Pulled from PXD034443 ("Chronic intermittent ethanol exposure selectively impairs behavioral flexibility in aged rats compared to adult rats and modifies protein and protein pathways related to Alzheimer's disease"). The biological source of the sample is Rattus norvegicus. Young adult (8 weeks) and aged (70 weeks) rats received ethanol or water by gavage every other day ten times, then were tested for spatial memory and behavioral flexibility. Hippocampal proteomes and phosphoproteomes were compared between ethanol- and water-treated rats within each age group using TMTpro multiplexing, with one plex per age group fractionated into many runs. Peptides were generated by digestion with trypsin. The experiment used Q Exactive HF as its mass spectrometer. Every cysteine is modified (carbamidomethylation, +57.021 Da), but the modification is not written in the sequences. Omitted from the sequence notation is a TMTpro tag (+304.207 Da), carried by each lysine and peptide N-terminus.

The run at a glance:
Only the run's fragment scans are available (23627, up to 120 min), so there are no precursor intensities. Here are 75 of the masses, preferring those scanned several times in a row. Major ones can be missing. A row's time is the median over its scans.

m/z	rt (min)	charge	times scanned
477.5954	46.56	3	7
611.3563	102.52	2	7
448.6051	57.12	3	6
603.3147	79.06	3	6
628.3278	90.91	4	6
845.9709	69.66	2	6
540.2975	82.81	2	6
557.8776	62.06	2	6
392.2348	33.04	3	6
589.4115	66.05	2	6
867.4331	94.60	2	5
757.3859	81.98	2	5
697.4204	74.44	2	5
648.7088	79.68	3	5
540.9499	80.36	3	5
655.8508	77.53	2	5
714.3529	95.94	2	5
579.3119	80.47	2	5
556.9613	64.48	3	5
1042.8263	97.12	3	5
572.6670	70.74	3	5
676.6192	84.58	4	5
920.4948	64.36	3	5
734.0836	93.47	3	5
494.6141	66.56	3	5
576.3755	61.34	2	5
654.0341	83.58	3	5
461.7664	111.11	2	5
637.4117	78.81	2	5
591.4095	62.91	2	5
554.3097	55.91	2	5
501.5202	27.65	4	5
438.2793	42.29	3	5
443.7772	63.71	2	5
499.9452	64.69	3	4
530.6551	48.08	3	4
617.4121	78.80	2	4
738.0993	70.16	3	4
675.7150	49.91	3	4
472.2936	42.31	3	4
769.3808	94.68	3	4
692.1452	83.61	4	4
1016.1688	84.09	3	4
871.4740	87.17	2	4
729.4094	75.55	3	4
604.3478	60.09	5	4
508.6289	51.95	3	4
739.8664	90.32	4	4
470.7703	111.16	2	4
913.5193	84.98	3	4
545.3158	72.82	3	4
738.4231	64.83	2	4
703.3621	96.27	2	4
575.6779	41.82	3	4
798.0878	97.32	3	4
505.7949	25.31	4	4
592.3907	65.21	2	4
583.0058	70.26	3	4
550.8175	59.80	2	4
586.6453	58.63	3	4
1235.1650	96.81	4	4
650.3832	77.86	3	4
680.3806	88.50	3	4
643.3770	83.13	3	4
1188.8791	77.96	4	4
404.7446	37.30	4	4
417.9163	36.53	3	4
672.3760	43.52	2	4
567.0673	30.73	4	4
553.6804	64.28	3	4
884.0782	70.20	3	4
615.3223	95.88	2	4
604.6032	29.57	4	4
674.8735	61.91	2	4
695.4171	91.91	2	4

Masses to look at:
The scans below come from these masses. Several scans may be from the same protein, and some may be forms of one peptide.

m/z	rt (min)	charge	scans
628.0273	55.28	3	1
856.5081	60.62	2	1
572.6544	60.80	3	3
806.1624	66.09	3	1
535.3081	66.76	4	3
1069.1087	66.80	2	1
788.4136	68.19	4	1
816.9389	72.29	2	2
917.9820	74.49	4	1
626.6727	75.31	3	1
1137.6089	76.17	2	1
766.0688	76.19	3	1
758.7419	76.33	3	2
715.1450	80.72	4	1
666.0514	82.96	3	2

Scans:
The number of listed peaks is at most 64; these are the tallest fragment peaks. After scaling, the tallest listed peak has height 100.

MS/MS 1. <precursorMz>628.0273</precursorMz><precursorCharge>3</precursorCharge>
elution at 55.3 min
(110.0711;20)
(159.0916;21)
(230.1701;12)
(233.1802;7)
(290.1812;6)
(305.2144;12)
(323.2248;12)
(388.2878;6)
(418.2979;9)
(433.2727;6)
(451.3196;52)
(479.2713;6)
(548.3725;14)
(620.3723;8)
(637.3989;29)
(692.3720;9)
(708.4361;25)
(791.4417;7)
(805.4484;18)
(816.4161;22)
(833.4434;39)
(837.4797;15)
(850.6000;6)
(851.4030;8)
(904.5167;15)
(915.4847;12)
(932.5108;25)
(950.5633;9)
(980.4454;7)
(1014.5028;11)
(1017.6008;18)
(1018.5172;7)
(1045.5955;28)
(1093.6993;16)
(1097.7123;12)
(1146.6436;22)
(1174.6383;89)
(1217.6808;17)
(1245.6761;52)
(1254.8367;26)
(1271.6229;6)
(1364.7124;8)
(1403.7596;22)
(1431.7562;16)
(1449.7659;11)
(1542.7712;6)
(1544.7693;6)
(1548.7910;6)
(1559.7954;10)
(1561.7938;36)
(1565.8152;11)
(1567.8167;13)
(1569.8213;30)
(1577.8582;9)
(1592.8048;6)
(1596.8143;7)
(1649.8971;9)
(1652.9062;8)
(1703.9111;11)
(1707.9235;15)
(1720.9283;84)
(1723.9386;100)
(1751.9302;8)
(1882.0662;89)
Rank 1: RENEVLEAWK
Confidence: 0.99
Assignments: 1882.0662 [precursor] | 1174.6383 [b_7] | 451.3196 [y_1] | 1245.6761 [b_8] | 833.4434 [b_4] | 637.3989 [y_2] | 1045.5955 [b_6] | 708.4361 [y_3] | 932.5108 [b_5] | 1146.6436 [a_7] | 1403.7596 [y_9-H2O] | 816.4161 [b_4-NH3] | 159.0916 [imm. W] | 1017.6008 [a_6] | 805.4484 [a_4] | 1217.6808 [a_8] | 1431.7562 [b_9] | 837.4797 [y_4] | 904.5167 [a_5] | 305.2144 [intact tag] | 915.4847 [b_5-NH3] | 950.5633 [y_5] | 620.3723 [y_2-NH3]

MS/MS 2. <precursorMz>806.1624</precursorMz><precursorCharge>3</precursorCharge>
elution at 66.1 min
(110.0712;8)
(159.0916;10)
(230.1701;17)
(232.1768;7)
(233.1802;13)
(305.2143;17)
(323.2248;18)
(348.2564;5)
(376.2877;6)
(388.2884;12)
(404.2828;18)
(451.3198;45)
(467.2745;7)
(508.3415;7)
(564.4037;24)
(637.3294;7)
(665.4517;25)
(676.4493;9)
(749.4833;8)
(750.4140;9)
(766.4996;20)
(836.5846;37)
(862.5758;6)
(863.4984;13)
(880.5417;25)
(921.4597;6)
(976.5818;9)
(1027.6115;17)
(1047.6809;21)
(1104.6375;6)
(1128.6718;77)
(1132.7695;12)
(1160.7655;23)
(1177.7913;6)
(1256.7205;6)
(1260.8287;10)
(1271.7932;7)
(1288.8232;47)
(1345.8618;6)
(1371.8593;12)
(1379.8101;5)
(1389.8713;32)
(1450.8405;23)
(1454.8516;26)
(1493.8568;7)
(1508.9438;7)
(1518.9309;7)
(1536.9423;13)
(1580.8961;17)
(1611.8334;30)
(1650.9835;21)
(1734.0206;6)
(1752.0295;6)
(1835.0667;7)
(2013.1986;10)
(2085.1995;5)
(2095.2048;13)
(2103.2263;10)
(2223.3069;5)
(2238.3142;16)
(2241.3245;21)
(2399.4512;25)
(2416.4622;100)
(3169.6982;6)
Rank 1: VKPNLQTFNTTLK
Confidence: 0.99
Assignments: 2416.4622 [precursor] | 1288.8232 [b_6] | 451.3198 [y_1] | 836.5846 [b_2] | 1389.8713 [b_7] | 665.4517 [y_3] | 880.5417 [y_5] | 564.4037 [y_2] | 1160.7655 [b_5] | 1650.9835 [b_9] | 1047.6809 [b_4] | 766.4996 [y_4] | 404.2828 [b_1] | 305.2143 [intact tag] | 1027.6115 [y_6] | 1580.8961 [y_11] | 1536.9423 [b_8] | 1132.7695 [a_5] | 1371.8593 [b_7-H2O] | 1260.8287 [a_6] | 2013.1986 [y_12] | 1508.9438 [a_8] | 1835.0667 [b_11-H2O] | 1271.7932 [b_6-NH3] | 1518.9309 [b_8-H2O] | 1752.0295 [b_10] | 1256.7205 [y_8] | 1734.0206 [b_10-H2O] | 376.2877 [a_1]

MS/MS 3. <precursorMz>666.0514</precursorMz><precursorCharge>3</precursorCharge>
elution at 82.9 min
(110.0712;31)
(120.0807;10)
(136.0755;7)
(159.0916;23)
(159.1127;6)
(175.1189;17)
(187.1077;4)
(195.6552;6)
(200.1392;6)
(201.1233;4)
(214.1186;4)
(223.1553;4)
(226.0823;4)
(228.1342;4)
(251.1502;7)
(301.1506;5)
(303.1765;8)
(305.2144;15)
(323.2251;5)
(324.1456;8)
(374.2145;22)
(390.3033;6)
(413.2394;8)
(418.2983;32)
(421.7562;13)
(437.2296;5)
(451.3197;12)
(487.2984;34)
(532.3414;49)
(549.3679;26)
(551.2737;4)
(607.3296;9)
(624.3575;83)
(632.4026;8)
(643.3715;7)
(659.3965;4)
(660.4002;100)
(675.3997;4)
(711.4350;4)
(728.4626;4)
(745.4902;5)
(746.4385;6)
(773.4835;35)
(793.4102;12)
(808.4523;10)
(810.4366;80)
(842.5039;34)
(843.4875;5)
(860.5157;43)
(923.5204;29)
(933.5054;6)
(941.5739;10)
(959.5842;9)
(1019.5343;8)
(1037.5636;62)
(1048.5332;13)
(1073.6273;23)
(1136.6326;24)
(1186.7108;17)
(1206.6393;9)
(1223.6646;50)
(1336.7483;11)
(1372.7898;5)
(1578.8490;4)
Rank 1: LNQLSVNLWHLAQR
Confidence: 0.99
Assignments: 660.4002 [b_3] | 624.3575 [y_5] | 810.4366 [y_6] | 1037.5636 [y_8] | 1223.6646 [y_10] | 532.3414 [b_2] | 860.5157 [b_5] | 773.4835 [b_4] | 487.2984 [y_4] | 842.5039 [b_5-H2O] | 418.2983 [b_1] | 110.0712 [imm. H] | 923.5204 [y_7] | 1136.6326 [y_9] | 159.0916 [imm. W] | 1073.6273 [b_7] | 374.2145 [y_3] | 175.1189 [y_1] | 1186.7108 [b_8] | 305.2144 [intact tag] | 793.4102 [y_6-NH3] | 1336.7483 [y_11] | 941.5739 [b_6-H2O] | 959.5842 [b_6] | 1206.6393 [y_10-NH3] | 607.3296 [y_5-NH3] | 632.4026 [a_3] | 324.1456 [internal WH] | 303.1765 [y_2] | 643.3715 [b_3-NH3] | 251.1502 [internal HL] | 390.3033 [a_1] | 159.1127 [internal SV-CO] | 200.1392 [internal NL-CO] | 1372.7898 [b_9] | 437.2296 [internal LWH] | 843.4875 [b_5-NH3] | 745.4902 [a_4] | 301.1506 [internal SVN] | 187.1077 [internal SV] | 214.1186 [internal VN] | 551.2737 [internal NLWH] | 1578.8490 [y_13] | 228.1342 [internal NL] | 223.1553 [internal HL-CO] | 201.1233 [internal LS]

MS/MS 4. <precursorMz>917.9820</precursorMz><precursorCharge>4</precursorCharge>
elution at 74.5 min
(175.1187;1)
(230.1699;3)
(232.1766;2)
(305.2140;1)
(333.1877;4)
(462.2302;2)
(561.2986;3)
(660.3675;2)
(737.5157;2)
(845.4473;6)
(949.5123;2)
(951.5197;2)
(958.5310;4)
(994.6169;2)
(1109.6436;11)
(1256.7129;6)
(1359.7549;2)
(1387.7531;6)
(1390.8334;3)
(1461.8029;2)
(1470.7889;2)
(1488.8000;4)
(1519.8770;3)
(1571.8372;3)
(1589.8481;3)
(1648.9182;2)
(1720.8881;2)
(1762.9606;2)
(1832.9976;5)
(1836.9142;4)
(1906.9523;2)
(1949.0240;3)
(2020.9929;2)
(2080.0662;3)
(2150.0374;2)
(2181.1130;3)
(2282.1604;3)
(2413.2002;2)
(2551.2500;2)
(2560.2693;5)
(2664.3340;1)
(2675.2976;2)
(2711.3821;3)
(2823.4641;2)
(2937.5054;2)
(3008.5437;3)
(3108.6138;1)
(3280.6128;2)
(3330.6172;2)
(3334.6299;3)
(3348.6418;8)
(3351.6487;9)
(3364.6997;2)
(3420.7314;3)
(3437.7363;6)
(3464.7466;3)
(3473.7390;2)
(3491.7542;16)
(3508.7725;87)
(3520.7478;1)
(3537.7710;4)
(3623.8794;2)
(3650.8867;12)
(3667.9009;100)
Rank 1: KQEDFMTTMDANEEKINAVVETGR
Confidence: 0.99
Assignments: 1109.6436 [b_4] | 1387.7531 [b_6] | 845.4473 [y_8] | 1256.7129 [b_5] | 2560.2693 [y_20] | 1488.8000 [b_7] | 958.5310 [y_9] | 333.1877 [y_3] | 1390.8334 [y_10] | 1949.0240 [y_15] | 561.2986 [y_5] | 2181.1130 [y_17] | 1571.8372 [b_8-H2O] | 1589.8481 [b_8] | 1519.8770 [y_11] | 2711.3821 [b_15] | 3420.7314 [b_22-NH3] | 2282.1604 [y_18] | 2080.0662 [y_16] | 462.2302 [y_4] | 1906.9523 [b_11] | 1762.9606 [y_13] | 660.3675 [y_6] | 737.5157 [b_1] | 2413.2002 [y_19] | 1648.9182 [y_12] | 994.6169 [b_3] | 2020.9929 [b_12] | 2150.0374 [b_13] | 1470.7889 [b_7-H2O] | 1359.7549 [a_6] | 2675.2976 [y_21] | 1720.8881 [b_9] | 175.1187 [y_1] | 3108.6138 [b_19] | 305.2140 [intact tag]

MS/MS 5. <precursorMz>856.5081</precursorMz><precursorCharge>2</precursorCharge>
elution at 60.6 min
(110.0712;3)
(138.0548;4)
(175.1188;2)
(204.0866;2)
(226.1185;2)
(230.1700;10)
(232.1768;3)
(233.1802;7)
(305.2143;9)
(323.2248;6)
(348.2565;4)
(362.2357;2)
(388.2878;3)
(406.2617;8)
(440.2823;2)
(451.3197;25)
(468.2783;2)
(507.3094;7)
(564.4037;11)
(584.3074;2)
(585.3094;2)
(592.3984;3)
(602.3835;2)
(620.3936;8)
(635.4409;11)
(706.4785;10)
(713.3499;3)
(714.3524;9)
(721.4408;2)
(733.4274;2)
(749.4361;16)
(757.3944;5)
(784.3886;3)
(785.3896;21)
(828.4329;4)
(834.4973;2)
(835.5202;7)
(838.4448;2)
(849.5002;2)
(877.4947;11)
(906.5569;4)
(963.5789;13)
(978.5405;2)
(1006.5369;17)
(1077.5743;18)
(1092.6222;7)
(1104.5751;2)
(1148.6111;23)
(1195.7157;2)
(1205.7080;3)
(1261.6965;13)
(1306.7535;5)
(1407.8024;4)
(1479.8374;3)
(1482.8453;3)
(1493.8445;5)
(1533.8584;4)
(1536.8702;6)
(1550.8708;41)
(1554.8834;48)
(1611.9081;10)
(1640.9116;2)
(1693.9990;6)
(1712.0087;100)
Rank 1: TTLEGAEAAIK
Confidence: 0.99
Assignments: 1712.0087 [precursor] | 451.3197 [y_1] | 1148.6111 [b_9] | 1077.5743 [b_8] | 1006.5369 [b_7] | 749.4361 [b_4] | 1261.6965 [b_10] | 963.5789 [y_7] | 564.4037 [y_2] | 635.4409 [y_3] | 877.4947 [b_6] | 706.4785 [y_4] | 305.2143 [intact tag] | 620.3936 [b_3] | 406.2617 [b_1] | 507.3094 [b_2] | 1092.6222 [y_8] | 835.5202 [y_5] | 1306.7535 [y_10] | 906.5569 [y_6] | 1205.7080 [y_9] | 592.3984 [a_3] | 849.5002 [a_6] | 978.5405 [a_7] | 721.4408 [a_4] | 602.3835 [b_3-H2O]

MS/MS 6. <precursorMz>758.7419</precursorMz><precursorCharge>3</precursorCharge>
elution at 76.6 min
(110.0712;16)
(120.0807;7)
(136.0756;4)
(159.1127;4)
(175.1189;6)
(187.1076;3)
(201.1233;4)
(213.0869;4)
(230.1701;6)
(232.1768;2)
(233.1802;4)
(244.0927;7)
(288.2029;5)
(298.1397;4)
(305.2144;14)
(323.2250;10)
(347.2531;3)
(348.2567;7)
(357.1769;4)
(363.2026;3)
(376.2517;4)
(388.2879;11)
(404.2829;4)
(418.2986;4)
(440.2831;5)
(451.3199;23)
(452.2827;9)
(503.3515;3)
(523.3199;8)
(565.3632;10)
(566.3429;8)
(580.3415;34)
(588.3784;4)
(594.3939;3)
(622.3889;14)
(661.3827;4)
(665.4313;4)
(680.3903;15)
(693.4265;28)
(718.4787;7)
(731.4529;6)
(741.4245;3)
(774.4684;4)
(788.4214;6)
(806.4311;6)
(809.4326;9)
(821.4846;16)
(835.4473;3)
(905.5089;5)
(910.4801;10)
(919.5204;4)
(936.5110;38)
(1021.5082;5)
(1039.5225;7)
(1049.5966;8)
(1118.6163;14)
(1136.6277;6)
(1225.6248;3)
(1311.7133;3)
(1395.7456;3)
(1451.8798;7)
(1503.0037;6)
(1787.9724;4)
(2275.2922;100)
Rank 1: FQIQDISVETEDNK
Confidence: 0.99
Assignments: 936.5110 [b_5] | 580.3415 [b_2] | 693.4265 [b_3] | 451.3199 [y_1] | 821.4846 [b_4] | 680.3903 [y_3] | 1118.6163 [b_7-H2O] | 305.2144 [intact tag] | 565.3632 [y_2] | 910.4801 [y_5] | 452.2827 [b_1] | 809.4326 [y_4] | 1049.5966 [b_6] | 1039.5225 [y_6] | 120.0807 [imm. F] | 244.0927 [internal QD] | 1136.6277 [b_7] | 1021.5082 [y_6-H2O] | 201.1233 [internal IS] | 357.1769 [internal IQD] | 159.1127 [internal SV-CO] | 665.4313 [a_3] | 1225.6248 [y_8] | 187.1076 [internal SV]

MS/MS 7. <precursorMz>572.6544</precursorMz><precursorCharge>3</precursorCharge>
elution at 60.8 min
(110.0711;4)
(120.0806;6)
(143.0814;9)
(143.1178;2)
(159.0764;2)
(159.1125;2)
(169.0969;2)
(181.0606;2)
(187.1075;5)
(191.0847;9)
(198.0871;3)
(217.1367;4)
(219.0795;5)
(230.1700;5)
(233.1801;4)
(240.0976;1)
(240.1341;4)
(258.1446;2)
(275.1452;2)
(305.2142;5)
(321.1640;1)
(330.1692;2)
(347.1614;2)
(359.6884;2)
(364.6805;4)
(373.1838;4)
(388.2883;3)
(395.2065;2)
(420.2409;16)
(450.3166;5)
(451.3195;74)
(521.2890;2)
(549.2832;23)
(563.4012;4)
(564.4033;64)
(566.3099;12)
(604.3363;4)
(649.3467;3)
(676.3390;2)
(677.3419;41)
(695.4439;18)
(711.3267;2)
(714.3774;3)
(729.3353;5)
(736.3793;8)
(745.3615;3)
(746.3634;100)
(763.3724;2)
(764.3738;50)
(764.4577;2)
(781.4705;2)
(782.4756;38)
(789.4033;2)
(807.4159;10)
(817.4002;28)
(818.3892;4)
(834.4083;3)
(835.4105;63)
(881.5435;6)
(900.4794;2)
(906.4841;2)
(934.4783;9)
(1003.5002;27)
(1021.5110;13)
Rank 1: DEQSAVSMLK
Confidence: 0.99
Assignments: 746.3634 [b_4-H2O] | 451.3195 [y_1] | 564.4033 [y_2] | 835.4105 [b_5] | 764.3738 [b_4] | 677.3419 [b_3] | 782.4756 [y_4] | 817.4002 [b_5-H2O] | 1003.5002 [b_7-H2O] | 549.2832 [b_2] | 695.4439 [y_3] | 420.2409 [b_1] | 1021.5110 [b_7] | 807.4159 [a_5] | 191.0847 [internal SM-CO] | 934.4783 [b_6] | 736.3793 [a_4] | 881.5435 [y_5] | 219.0795 [internal SM] | 187.1075 [internal VS] | 305.2142 [intact tag] | 240.1341 [internal SAV-H2O] | 818.3892 [b_5-NH3] | 649.3467 [a_3] | 521.2890 [a_2] | 169.0969 [internal VS-H2O] | 764.4577 [y_4-H2O] | 906.4841 [a_6] | 159.0764 [internal SA] | 159.1125 [internal VS-CO] | 258.1446 [internal SAV]

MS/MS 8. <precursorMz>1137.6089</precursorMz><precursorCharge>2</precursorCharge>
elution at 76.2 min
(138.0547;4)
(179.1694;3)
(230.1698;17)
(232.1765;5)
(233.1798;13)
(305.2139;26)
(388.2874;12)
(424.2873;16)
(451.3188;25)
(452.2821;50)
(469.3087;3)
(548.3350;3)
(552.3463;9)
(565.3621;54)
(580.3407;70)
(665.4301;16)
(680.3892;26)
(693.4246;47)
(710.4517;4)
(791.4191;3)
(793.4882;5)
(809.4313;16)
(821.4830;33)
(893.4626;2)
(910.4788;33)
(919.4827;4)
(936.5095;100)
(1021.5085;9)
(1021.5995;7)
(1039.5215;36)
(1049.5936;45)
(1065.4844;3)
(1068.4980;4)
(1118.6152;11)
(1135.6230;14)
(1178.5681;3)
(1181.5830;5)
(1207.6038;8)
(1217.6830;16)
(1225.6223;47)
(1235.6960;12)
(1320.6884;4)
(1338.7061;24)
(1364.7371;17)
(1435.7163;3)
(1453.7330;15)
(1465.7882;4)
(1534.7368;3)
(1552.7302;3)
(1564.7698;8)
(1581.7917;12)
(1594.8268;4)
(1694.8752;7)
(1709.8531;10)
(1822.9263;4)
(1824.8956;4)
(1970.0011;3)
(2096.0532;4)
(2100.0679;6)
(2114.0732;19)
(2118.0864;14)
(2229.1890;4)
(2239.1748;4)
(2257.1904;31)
The same neutral mass as scan 6, in a different charge state and at about the same time. Recurring here: scan 6's b_6, y_1, y_2, y_3, y_4, y_5, y_6 and y_8.
Rank 1: FQIQDISVETEDNK
Confidence: 0.99
Assignments: 936.5095 [b_5] | 580.3407 [b_2] | 565.3621 [y_2] | 452.2821 [b_1] | 693.4246 [b_3] | 1225.6223 [y_8] | 1049.5936 [b_6] | 1039.5215 [y_6] | 910.4788 [y_5] | 821.4830 [b_4] | 305.2139 [intact tag] | 680.3892 [y_3] | 451.3188 [y_1] | 1338.7061 [y_9] | 1364.7371 [b_9] | 1217.6830 [b_8-H2O] | 665.4301 [a_3] | 809.4313 [y_4] | 424.2873 [a_1] | 1453.7330 [y_10] | 1581.7917 [y_11] | 1235.6960 [b_8] | 1118.6152 [b_7-H2O] | 1709.8531 [b_12] | 552.3463 [a_2] | 1021.5085 [y_6-H2O] | 1564.7698 [y_11-NH3] | 1207.6038 [y_8-H2O] | 1021.5995 [a_6] | 1694.8752 [y_12] | 793.4882 [a_4] | 1320.6884 [y_9-H2O] | 1594.8268 [b_11] | 1822.9263 [y_13] | 919.4827 [b_5-NH3] | 1465.7882 [b_10] | 548.3350 [y_2-NH3] | 791.4191 [y_4-H2O] | 1435.7163 [y_10-H2O]

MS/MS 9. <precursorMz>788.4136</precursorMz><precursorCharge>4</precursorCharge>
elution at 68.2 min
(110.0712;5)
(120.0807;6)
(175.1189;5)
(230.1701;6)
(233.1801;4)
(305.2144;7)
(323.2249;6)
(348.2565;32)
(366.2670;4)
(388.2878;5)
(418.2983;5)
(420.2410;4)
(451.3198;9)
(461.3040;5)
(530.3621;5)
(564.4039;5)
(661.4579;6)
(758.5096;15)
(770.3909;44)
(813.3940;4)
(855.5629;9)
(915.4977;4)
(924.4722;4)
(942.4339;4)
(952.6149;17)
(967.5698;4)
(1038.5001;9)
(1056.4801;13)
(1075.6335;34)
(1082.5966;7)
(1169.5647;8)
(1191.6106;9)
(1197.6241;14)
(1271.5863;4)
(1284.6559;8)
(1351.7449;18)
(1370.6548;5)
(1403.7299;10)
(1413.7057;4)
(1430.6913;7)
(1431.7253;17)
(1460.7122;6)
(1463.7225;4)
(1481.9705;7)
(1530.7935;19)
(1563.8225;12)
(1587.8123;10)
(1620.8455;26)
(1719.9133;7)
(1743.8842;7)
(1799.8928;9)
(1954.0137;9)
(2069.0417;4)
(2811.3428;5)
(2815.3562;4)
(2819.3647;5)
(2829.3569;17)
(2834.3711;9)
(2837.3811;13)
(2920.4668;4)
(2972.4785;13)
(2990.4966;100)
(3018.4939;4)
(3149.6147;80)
Rank 1: DKDDN[Deamidated]SFVGPDFEPWANKR
Confidence: 0.99
Assignments: 1075.6335 [y_6] | 1620.8455 [y_11] | 1530.7935 [b_8] | 1351.7449 [y_8] | 1431.7253 [b_7] | 1197.6241 [b_5] | 1563.8225 [y_10] | 1403.7299 [a_7] | 1587.8123 [b_9] | 1954.0137 [y_14] | 1799.8928 [b_11] | 1038.5001 [b_13^2+] | 1284.6559 [b_6] | 1082.5966 [b_4] | 305.2144 [intact tag] | 1719.9133 [y_12] | 120.0807 [imm. F] | 175.1189 [y_1] | 967.5698 [b_3] | 2069.0417 [y_15] | 1413.7057 [b_7-H2O] | 420.2410 [b_1]

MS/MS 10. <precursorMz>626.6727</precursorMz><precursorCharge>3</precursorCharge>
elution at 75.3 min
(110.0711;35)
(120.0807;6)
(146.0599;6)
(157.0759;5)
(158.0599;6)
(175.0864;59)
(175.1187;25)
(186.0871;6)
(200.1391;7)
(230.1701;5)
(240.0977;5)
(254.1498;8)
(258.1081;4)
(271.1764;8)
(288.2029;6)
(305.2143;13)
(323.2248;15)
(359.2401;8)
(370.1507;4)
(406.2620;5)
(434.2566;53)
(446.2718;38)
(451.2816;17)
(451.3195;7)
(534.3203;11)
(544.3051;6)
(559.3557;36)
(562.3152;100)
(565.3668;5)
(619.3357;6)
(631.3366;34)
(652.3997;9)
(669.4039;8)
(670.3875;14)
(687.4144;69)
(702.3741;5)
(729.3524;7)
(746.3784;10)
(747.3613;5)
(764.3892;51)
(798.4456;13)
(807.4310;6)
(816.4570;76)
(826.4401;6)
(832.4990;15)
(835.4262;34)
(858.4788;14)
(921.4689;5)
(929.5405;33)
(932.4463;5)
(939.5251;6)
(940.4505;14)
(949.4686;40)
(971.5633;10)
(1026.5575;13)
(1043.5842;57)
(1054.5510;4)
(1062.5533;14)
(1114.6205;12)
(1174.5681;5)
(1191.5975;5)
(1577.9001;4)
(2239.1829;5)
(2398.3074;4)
Rank 1: EQW[Oxidation]ANLEQLSAIR
Confidence: 0.90
Assignments: 562.3152 [b_2] | 816.4570 [y_7] | 687.4144 [y_6] | 1043.5842 [y_9] | 434.2566 [b_1] | 764.3892 [b_3] | 949.4686 [b_5] | 446.2718 [y_4] | 559.3557 [y_5] | 835.4262 [b_4] | 929.5405 [y_8] | 175.1187 [y_1] | 1062.5533 [b_6] | 670.3875 [y_6-NH3] | 798.4456 [y_7-H2O] | 305.2143 [intact tag] | 1026.5575 [y_9-NH3] | 1114.6205 [y_10] | 534.3203 [a_2] | 746.3784 [b_3-H2O] | 271.1764 [y_2-NH3] | 359.2401 [y_3] | 669.4039 [y_6-H2O] | 807.4310 [a_4] | 288.2029 [y_2] | 186.0871 [internal AN] | 544.3051 [b_2-H2O] | 406.2620 [a_1] | 921.4689 [a_5] | 240.0977 [internal EQ-H2O] | 747.3613 [b_3-NH3] | 1174.5681 [b_7-NH3] | 1191.5975 [b_7] | 932.4463 [b_5-NH3] | 258.1081 [internal EQ]

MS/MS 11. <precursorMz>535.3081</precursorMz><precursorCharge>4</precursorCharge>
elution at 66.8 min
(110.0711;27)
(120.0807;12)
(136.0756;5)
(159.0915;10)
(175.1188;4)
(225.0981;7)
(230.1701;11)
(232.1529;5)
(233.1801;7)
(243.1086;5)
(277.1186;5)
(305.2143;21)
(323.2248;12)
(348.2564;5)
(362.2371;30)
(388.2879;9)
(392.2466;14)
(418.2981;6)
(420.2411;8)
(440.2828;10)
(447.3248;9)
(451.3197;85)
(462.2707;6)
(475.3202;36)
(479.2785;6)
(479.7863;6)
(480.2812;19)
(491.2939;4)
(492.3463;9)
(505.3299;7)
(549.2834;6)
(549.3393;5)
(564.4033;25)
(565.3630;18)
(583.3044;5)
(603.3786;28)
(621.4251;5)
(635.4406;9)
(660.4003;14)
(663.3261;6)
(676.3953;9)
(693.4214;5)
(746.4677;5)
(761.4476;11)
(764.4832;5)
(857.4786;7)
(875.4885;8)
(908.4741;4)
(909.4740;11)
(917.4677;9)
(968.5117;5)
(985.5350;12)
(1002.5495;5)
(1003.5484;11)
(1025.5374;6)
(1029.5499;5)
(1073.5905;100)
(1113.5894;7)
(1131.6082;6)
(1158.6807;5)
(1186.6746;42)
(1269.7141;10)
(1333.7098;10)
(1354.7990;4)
Rank 1: GLQGTNQQLEEALK as its M+1 isotope
Confidence: 0.99
Assignments: 451.3197 [y_1] | 475.3202 [b_2] | 362.2371 [b_1] | 603.3786 [b_3] | 564.4033 [y_2] | 305.2143 [intact tag] | 660.4003 [b_4] | 985.5350 [b_7-H2O] | 761.4476 [b_5] | 1003.5484 [b_7] | 447.3248 [a_2] | 635.4406 [y_3] | 875.4885 [b_6] | 1113.5894 [b_8-H2O] | 857.4786 [b_6-H2O] | 1131.6082 [b_8] | 746.4677 [y_4-H2O] | 764.4832 [y_4]

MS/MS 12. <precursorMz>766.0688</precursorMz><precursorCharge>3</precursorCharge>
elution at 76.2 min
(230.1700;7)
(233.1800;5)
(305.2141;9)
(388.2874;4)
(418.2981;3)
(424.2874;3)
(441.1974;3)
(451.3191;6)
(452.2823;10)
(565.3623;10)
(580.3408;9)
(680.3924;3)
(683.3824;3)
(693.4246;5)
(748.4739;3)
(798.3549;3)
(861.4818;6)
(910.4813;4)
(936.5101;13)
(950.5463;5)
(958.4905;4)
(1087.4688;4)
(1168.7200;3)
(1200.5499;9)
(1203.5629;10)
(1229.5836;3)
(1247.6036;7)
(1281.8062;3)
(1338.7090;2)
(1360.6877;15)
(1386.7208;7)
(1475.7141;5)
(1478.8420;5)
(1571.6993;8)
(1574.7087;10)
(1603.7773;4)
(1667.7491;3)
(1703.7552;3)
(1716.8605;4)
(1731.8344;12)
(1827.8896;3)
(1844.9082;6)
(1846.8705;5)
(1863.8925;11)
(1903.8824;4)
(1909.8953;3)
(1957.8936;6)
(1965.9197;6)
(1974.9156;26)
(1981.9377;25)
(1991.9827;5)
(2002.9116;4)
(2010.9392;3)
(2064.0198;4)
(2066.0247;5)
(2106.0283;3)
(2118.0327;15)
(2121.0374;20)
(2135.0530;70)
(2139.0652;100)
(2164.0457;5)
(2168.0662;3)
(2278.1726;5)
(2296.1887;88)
Compared with scan 6, the neutral mass is about 21.98 Da heavier. Recurring here: that scan's b_1, b_2, b_3, b_5, y_1, y_2, y_3 and y_5. Shifted by that mass: scan 6's y_8 to 1247.6036.
Rank 1: FQIQDISVETEDNK + a sodium ion in place of a proton (+21.982 Da) (site open)
Confidence: 0.90
Assignments: 2296.1887 [precursor] | 1360.6877 [y_9] | 936.5101 [b_5] | 1731.8344 [b_12] | 452.2823 [b_1] | 565.3623 [y_2] | 305.2141 [intact tag] | 580.3408 [b_2] | 1247.6036 [y_8] | 1386.7208 [b_9] | 451.3191 [y_1] | 1844.9082 [y_13] | 693.4246 [b_3] | 1475.7141 [y_10] | 1716.8605 [y_12] | 1603.7773 [y_11] | 910.4813 [y_5] | 424.2874 [a_1] | 680.3924 [y_3] | 1229.5836 [y_8-H2O]

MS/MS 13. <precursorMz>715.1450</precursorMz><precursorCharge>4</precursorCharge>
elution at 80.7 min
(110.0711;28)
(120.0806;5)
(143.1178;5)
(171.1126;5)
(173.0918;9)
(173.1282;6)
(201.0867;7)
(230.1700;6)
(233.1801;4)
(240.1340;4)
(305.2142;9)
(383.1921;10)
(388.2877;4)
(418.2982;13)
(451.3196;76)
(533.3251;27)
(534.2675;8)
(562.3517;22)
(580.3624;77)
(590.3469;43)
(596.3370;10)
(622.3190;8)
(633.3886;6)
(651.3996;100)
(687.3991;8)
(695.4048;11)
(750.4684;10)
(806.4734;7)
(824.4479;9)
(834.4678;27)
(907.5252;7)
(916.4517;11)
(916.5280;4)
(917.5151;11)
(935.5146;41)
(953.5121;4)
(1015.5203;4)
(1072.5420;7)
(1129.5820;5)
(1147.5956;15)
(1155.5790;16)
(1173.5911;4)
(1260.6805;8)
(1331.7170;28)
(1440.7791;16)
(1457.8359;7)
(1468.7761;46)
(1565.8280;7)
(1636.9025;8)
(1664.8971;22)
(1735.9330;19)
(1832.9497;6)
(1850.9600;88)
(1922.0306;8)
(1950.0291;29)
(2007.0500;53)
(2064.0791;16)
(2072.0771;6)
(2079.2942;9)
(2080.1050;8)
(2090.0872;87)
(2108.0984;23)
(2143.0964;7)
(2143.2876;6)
Rank 1: unknown

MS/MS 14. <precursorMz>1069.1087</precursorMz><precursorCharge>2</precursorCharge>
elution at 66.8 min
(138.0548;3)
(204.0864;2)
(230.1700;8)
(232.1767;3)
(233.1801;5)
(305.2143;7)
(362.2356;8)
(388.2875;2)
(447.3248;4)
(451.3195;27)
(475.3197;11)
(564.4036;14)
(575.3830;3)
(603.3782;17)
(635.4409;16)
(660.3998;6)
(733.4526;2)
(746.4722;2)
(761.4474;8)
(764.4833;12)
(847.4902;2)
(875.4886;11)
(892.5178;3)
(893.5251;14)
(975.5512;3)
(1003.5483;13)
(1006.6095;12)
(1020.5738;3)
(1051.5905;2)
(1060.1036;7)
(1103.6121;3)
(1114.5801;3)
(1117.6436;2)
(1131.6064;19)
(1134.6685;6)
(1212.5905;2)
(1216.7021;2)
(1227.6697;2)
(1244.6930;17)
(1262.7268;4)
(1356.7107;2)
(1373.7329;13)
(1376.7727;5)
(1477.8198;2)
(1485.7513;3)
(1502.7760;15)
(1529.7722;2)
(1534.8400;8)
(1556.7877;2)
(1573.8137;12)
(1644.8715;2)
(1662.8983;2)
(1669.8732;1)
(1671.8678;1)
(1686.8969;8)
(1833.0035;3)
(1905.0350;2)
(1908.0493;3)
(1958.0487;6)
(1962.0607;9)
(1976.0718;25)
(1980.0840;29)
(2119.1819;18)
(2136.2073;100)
Rank 1: GLQGTNQQLEEALK
Confidence: 0.99
Assignments: 451.3195 [y_1] | 1131.6064 [b_8] | 1244.6930 [b_9] | 603.3782 [b_3] | 635.4409 [y_3] | 1502.7760 [b_11] | 893.5251 [y_5] | 564.4036 [y_2] | 1373.7329 [b_10] | 1003.5483 [b_7] | 764.4833 [y_4] | 1006.6095 [y_6] | 1573.8137 [b_12] | 475.3197 [b_2] | 875.4886 [b_6] | 1686.8969 [b_13] | 761.4474 [b_5] | 1534.8400 [y_11] | 362.2356 [b_1] | 305.2143 [intact tag] | 1060.1036 [precursor-H2O^2+] | 1134.6685 [y_7] | 660.3998 [b_4] | 1376.7727 [y_9] | 1262.7268 [y_8] | 447.3248 [a_2] | 975.5512 [a_7] | 1103.6121 [a_8] | 1114.5801 [b_8-NH3] | 575.3830 [a_3] | 1485.7513 [b_11-NH3] | 1477.8198 [y_10] | 733.4526 [a_5] | 1662.8983 [y_12] | 1117.6436 [y_7-NH3] | 746.4722 [y_4-H2O] | 1216.7021 [a_9] | 1556.7877 [b_12-NH3] | 847.4902 [a_6] | 1227.6697 [b_9-NH3] | 1356.7107 [b_10-NH3] | 1669.8732 [b_13-NH3]

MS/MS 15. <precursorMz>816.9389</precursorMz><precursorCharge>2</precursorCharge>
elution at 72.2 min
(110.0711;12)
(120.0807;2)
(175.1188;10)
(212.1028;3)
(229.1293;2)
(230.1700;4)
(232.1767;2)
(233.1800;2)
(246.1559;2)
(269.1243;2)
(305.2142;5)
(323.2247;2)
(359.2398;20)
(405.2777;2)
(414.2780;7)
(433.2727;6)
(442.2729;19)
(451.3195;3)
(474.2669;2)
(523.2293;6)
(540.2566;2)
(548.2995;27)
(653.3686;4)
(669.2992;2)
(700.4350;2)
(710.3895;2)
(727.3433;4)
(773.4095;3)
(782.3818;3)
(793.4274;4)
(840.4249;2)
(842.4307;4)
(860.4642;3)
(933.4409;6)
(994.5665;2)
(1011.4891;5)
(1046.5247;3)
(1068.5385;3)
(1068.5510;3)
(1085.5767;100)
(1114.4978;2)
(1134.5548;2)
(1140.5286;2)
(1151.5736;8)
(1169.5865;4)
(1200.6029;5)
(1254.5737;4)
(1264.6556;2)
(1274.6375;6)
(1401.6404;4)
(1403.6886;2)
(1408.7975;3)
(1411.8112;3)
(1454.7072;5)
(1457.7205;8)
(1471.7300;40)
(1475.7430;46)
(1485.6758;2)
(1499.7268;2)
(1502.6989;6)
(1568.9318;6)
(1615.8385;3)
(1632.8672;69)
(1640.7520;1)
Rank 1: QDPQCLLDLAR
Confidence: 0.99
Assignments: 1085.5767 [y_9] | 1632.8672 [precursor] | 548.2995 [b_2] | 359.2398 [y_3] | 175.1188 [y_1] | 433.2727 [b_1] | 1274.6375 [b_8] | 933.4409 [b_5] | 305.2142 [intact tag] | 1200.6029 [y_10] | 727.3433 [internal PQCLLD] | 1068.5510 [y_9-NH3] | 773.4095 [b_4] | 860.4642 [y_7] | 1046.5247 [b_6] | 474.2669 [y_4] | 405.2777 [a_1] | 700.4350 [y_6] | 246.1559 [y_2] | 229.1293 [y_2-NH3]

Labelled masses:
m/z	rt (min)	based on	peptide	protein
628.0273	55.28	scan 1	RENEVLEAWK	Sptbn1
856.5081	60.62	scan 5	TTLEGAEAAIK	Sptbn1
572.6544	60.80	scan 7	DEQSAVSMLK	Sptbn1
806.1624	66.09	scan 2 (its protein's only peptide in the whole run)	VKPNLQTFNTTLK	Ptcd3 (rests on one peptide)
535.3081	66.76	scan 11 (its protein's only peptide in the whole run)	GLQGTNQQLEEALK as its M+1 isotope	Hddc3 (rests on one peptide)
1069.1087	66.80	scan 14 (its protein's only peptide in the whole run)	GLQGTNQQLEEALK	Hddc3 (rests on one peptide)
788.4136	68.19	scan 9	DKDDN[Deamidated]SFVGPDFEPWANKR	Vps35l
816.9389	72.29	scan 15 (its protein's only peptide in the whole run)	QDPQCLLDLAR	Tp53rka (rests on one peptide)
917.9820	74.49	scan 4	KQEDFMTTMDANEEKINAVVETGR	Sptbn1
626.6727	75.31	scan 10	EQW[Oxidation]ANLEQLSAIR	Sptbn1
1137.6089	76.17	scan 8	FQIQDISVETEDNK	Sptbn1
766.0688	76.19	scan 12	FQIQDISVETEDNK with a sodium ion in place of a proton (+21.982 Da) (unlocalised)	Sptbn1
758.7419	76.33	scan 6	FQIQDISVETEDNK	Sptbn1
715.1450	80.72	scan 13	unknown	-
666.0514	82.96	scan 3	LNQLSVNLWHLAQR	Vps35l

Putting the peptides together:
- Scans 1, 4, 5, 6, 7, 8, 10 and 12: 6 peptides of Spectrin beta chain (Sptbn1, A6JQC5). These scans cover residues 157-170, 724-736, 1199-1233, 1623-1632 and 1885-1894 of its 2363 residues.
- Scans 3 and 9: 2 peptides of VPS35 endosomal protein-sorting factor-like (Vps35l, Q5XI83). These scans cover residues 103-121 and 882-895 of its 936 residues.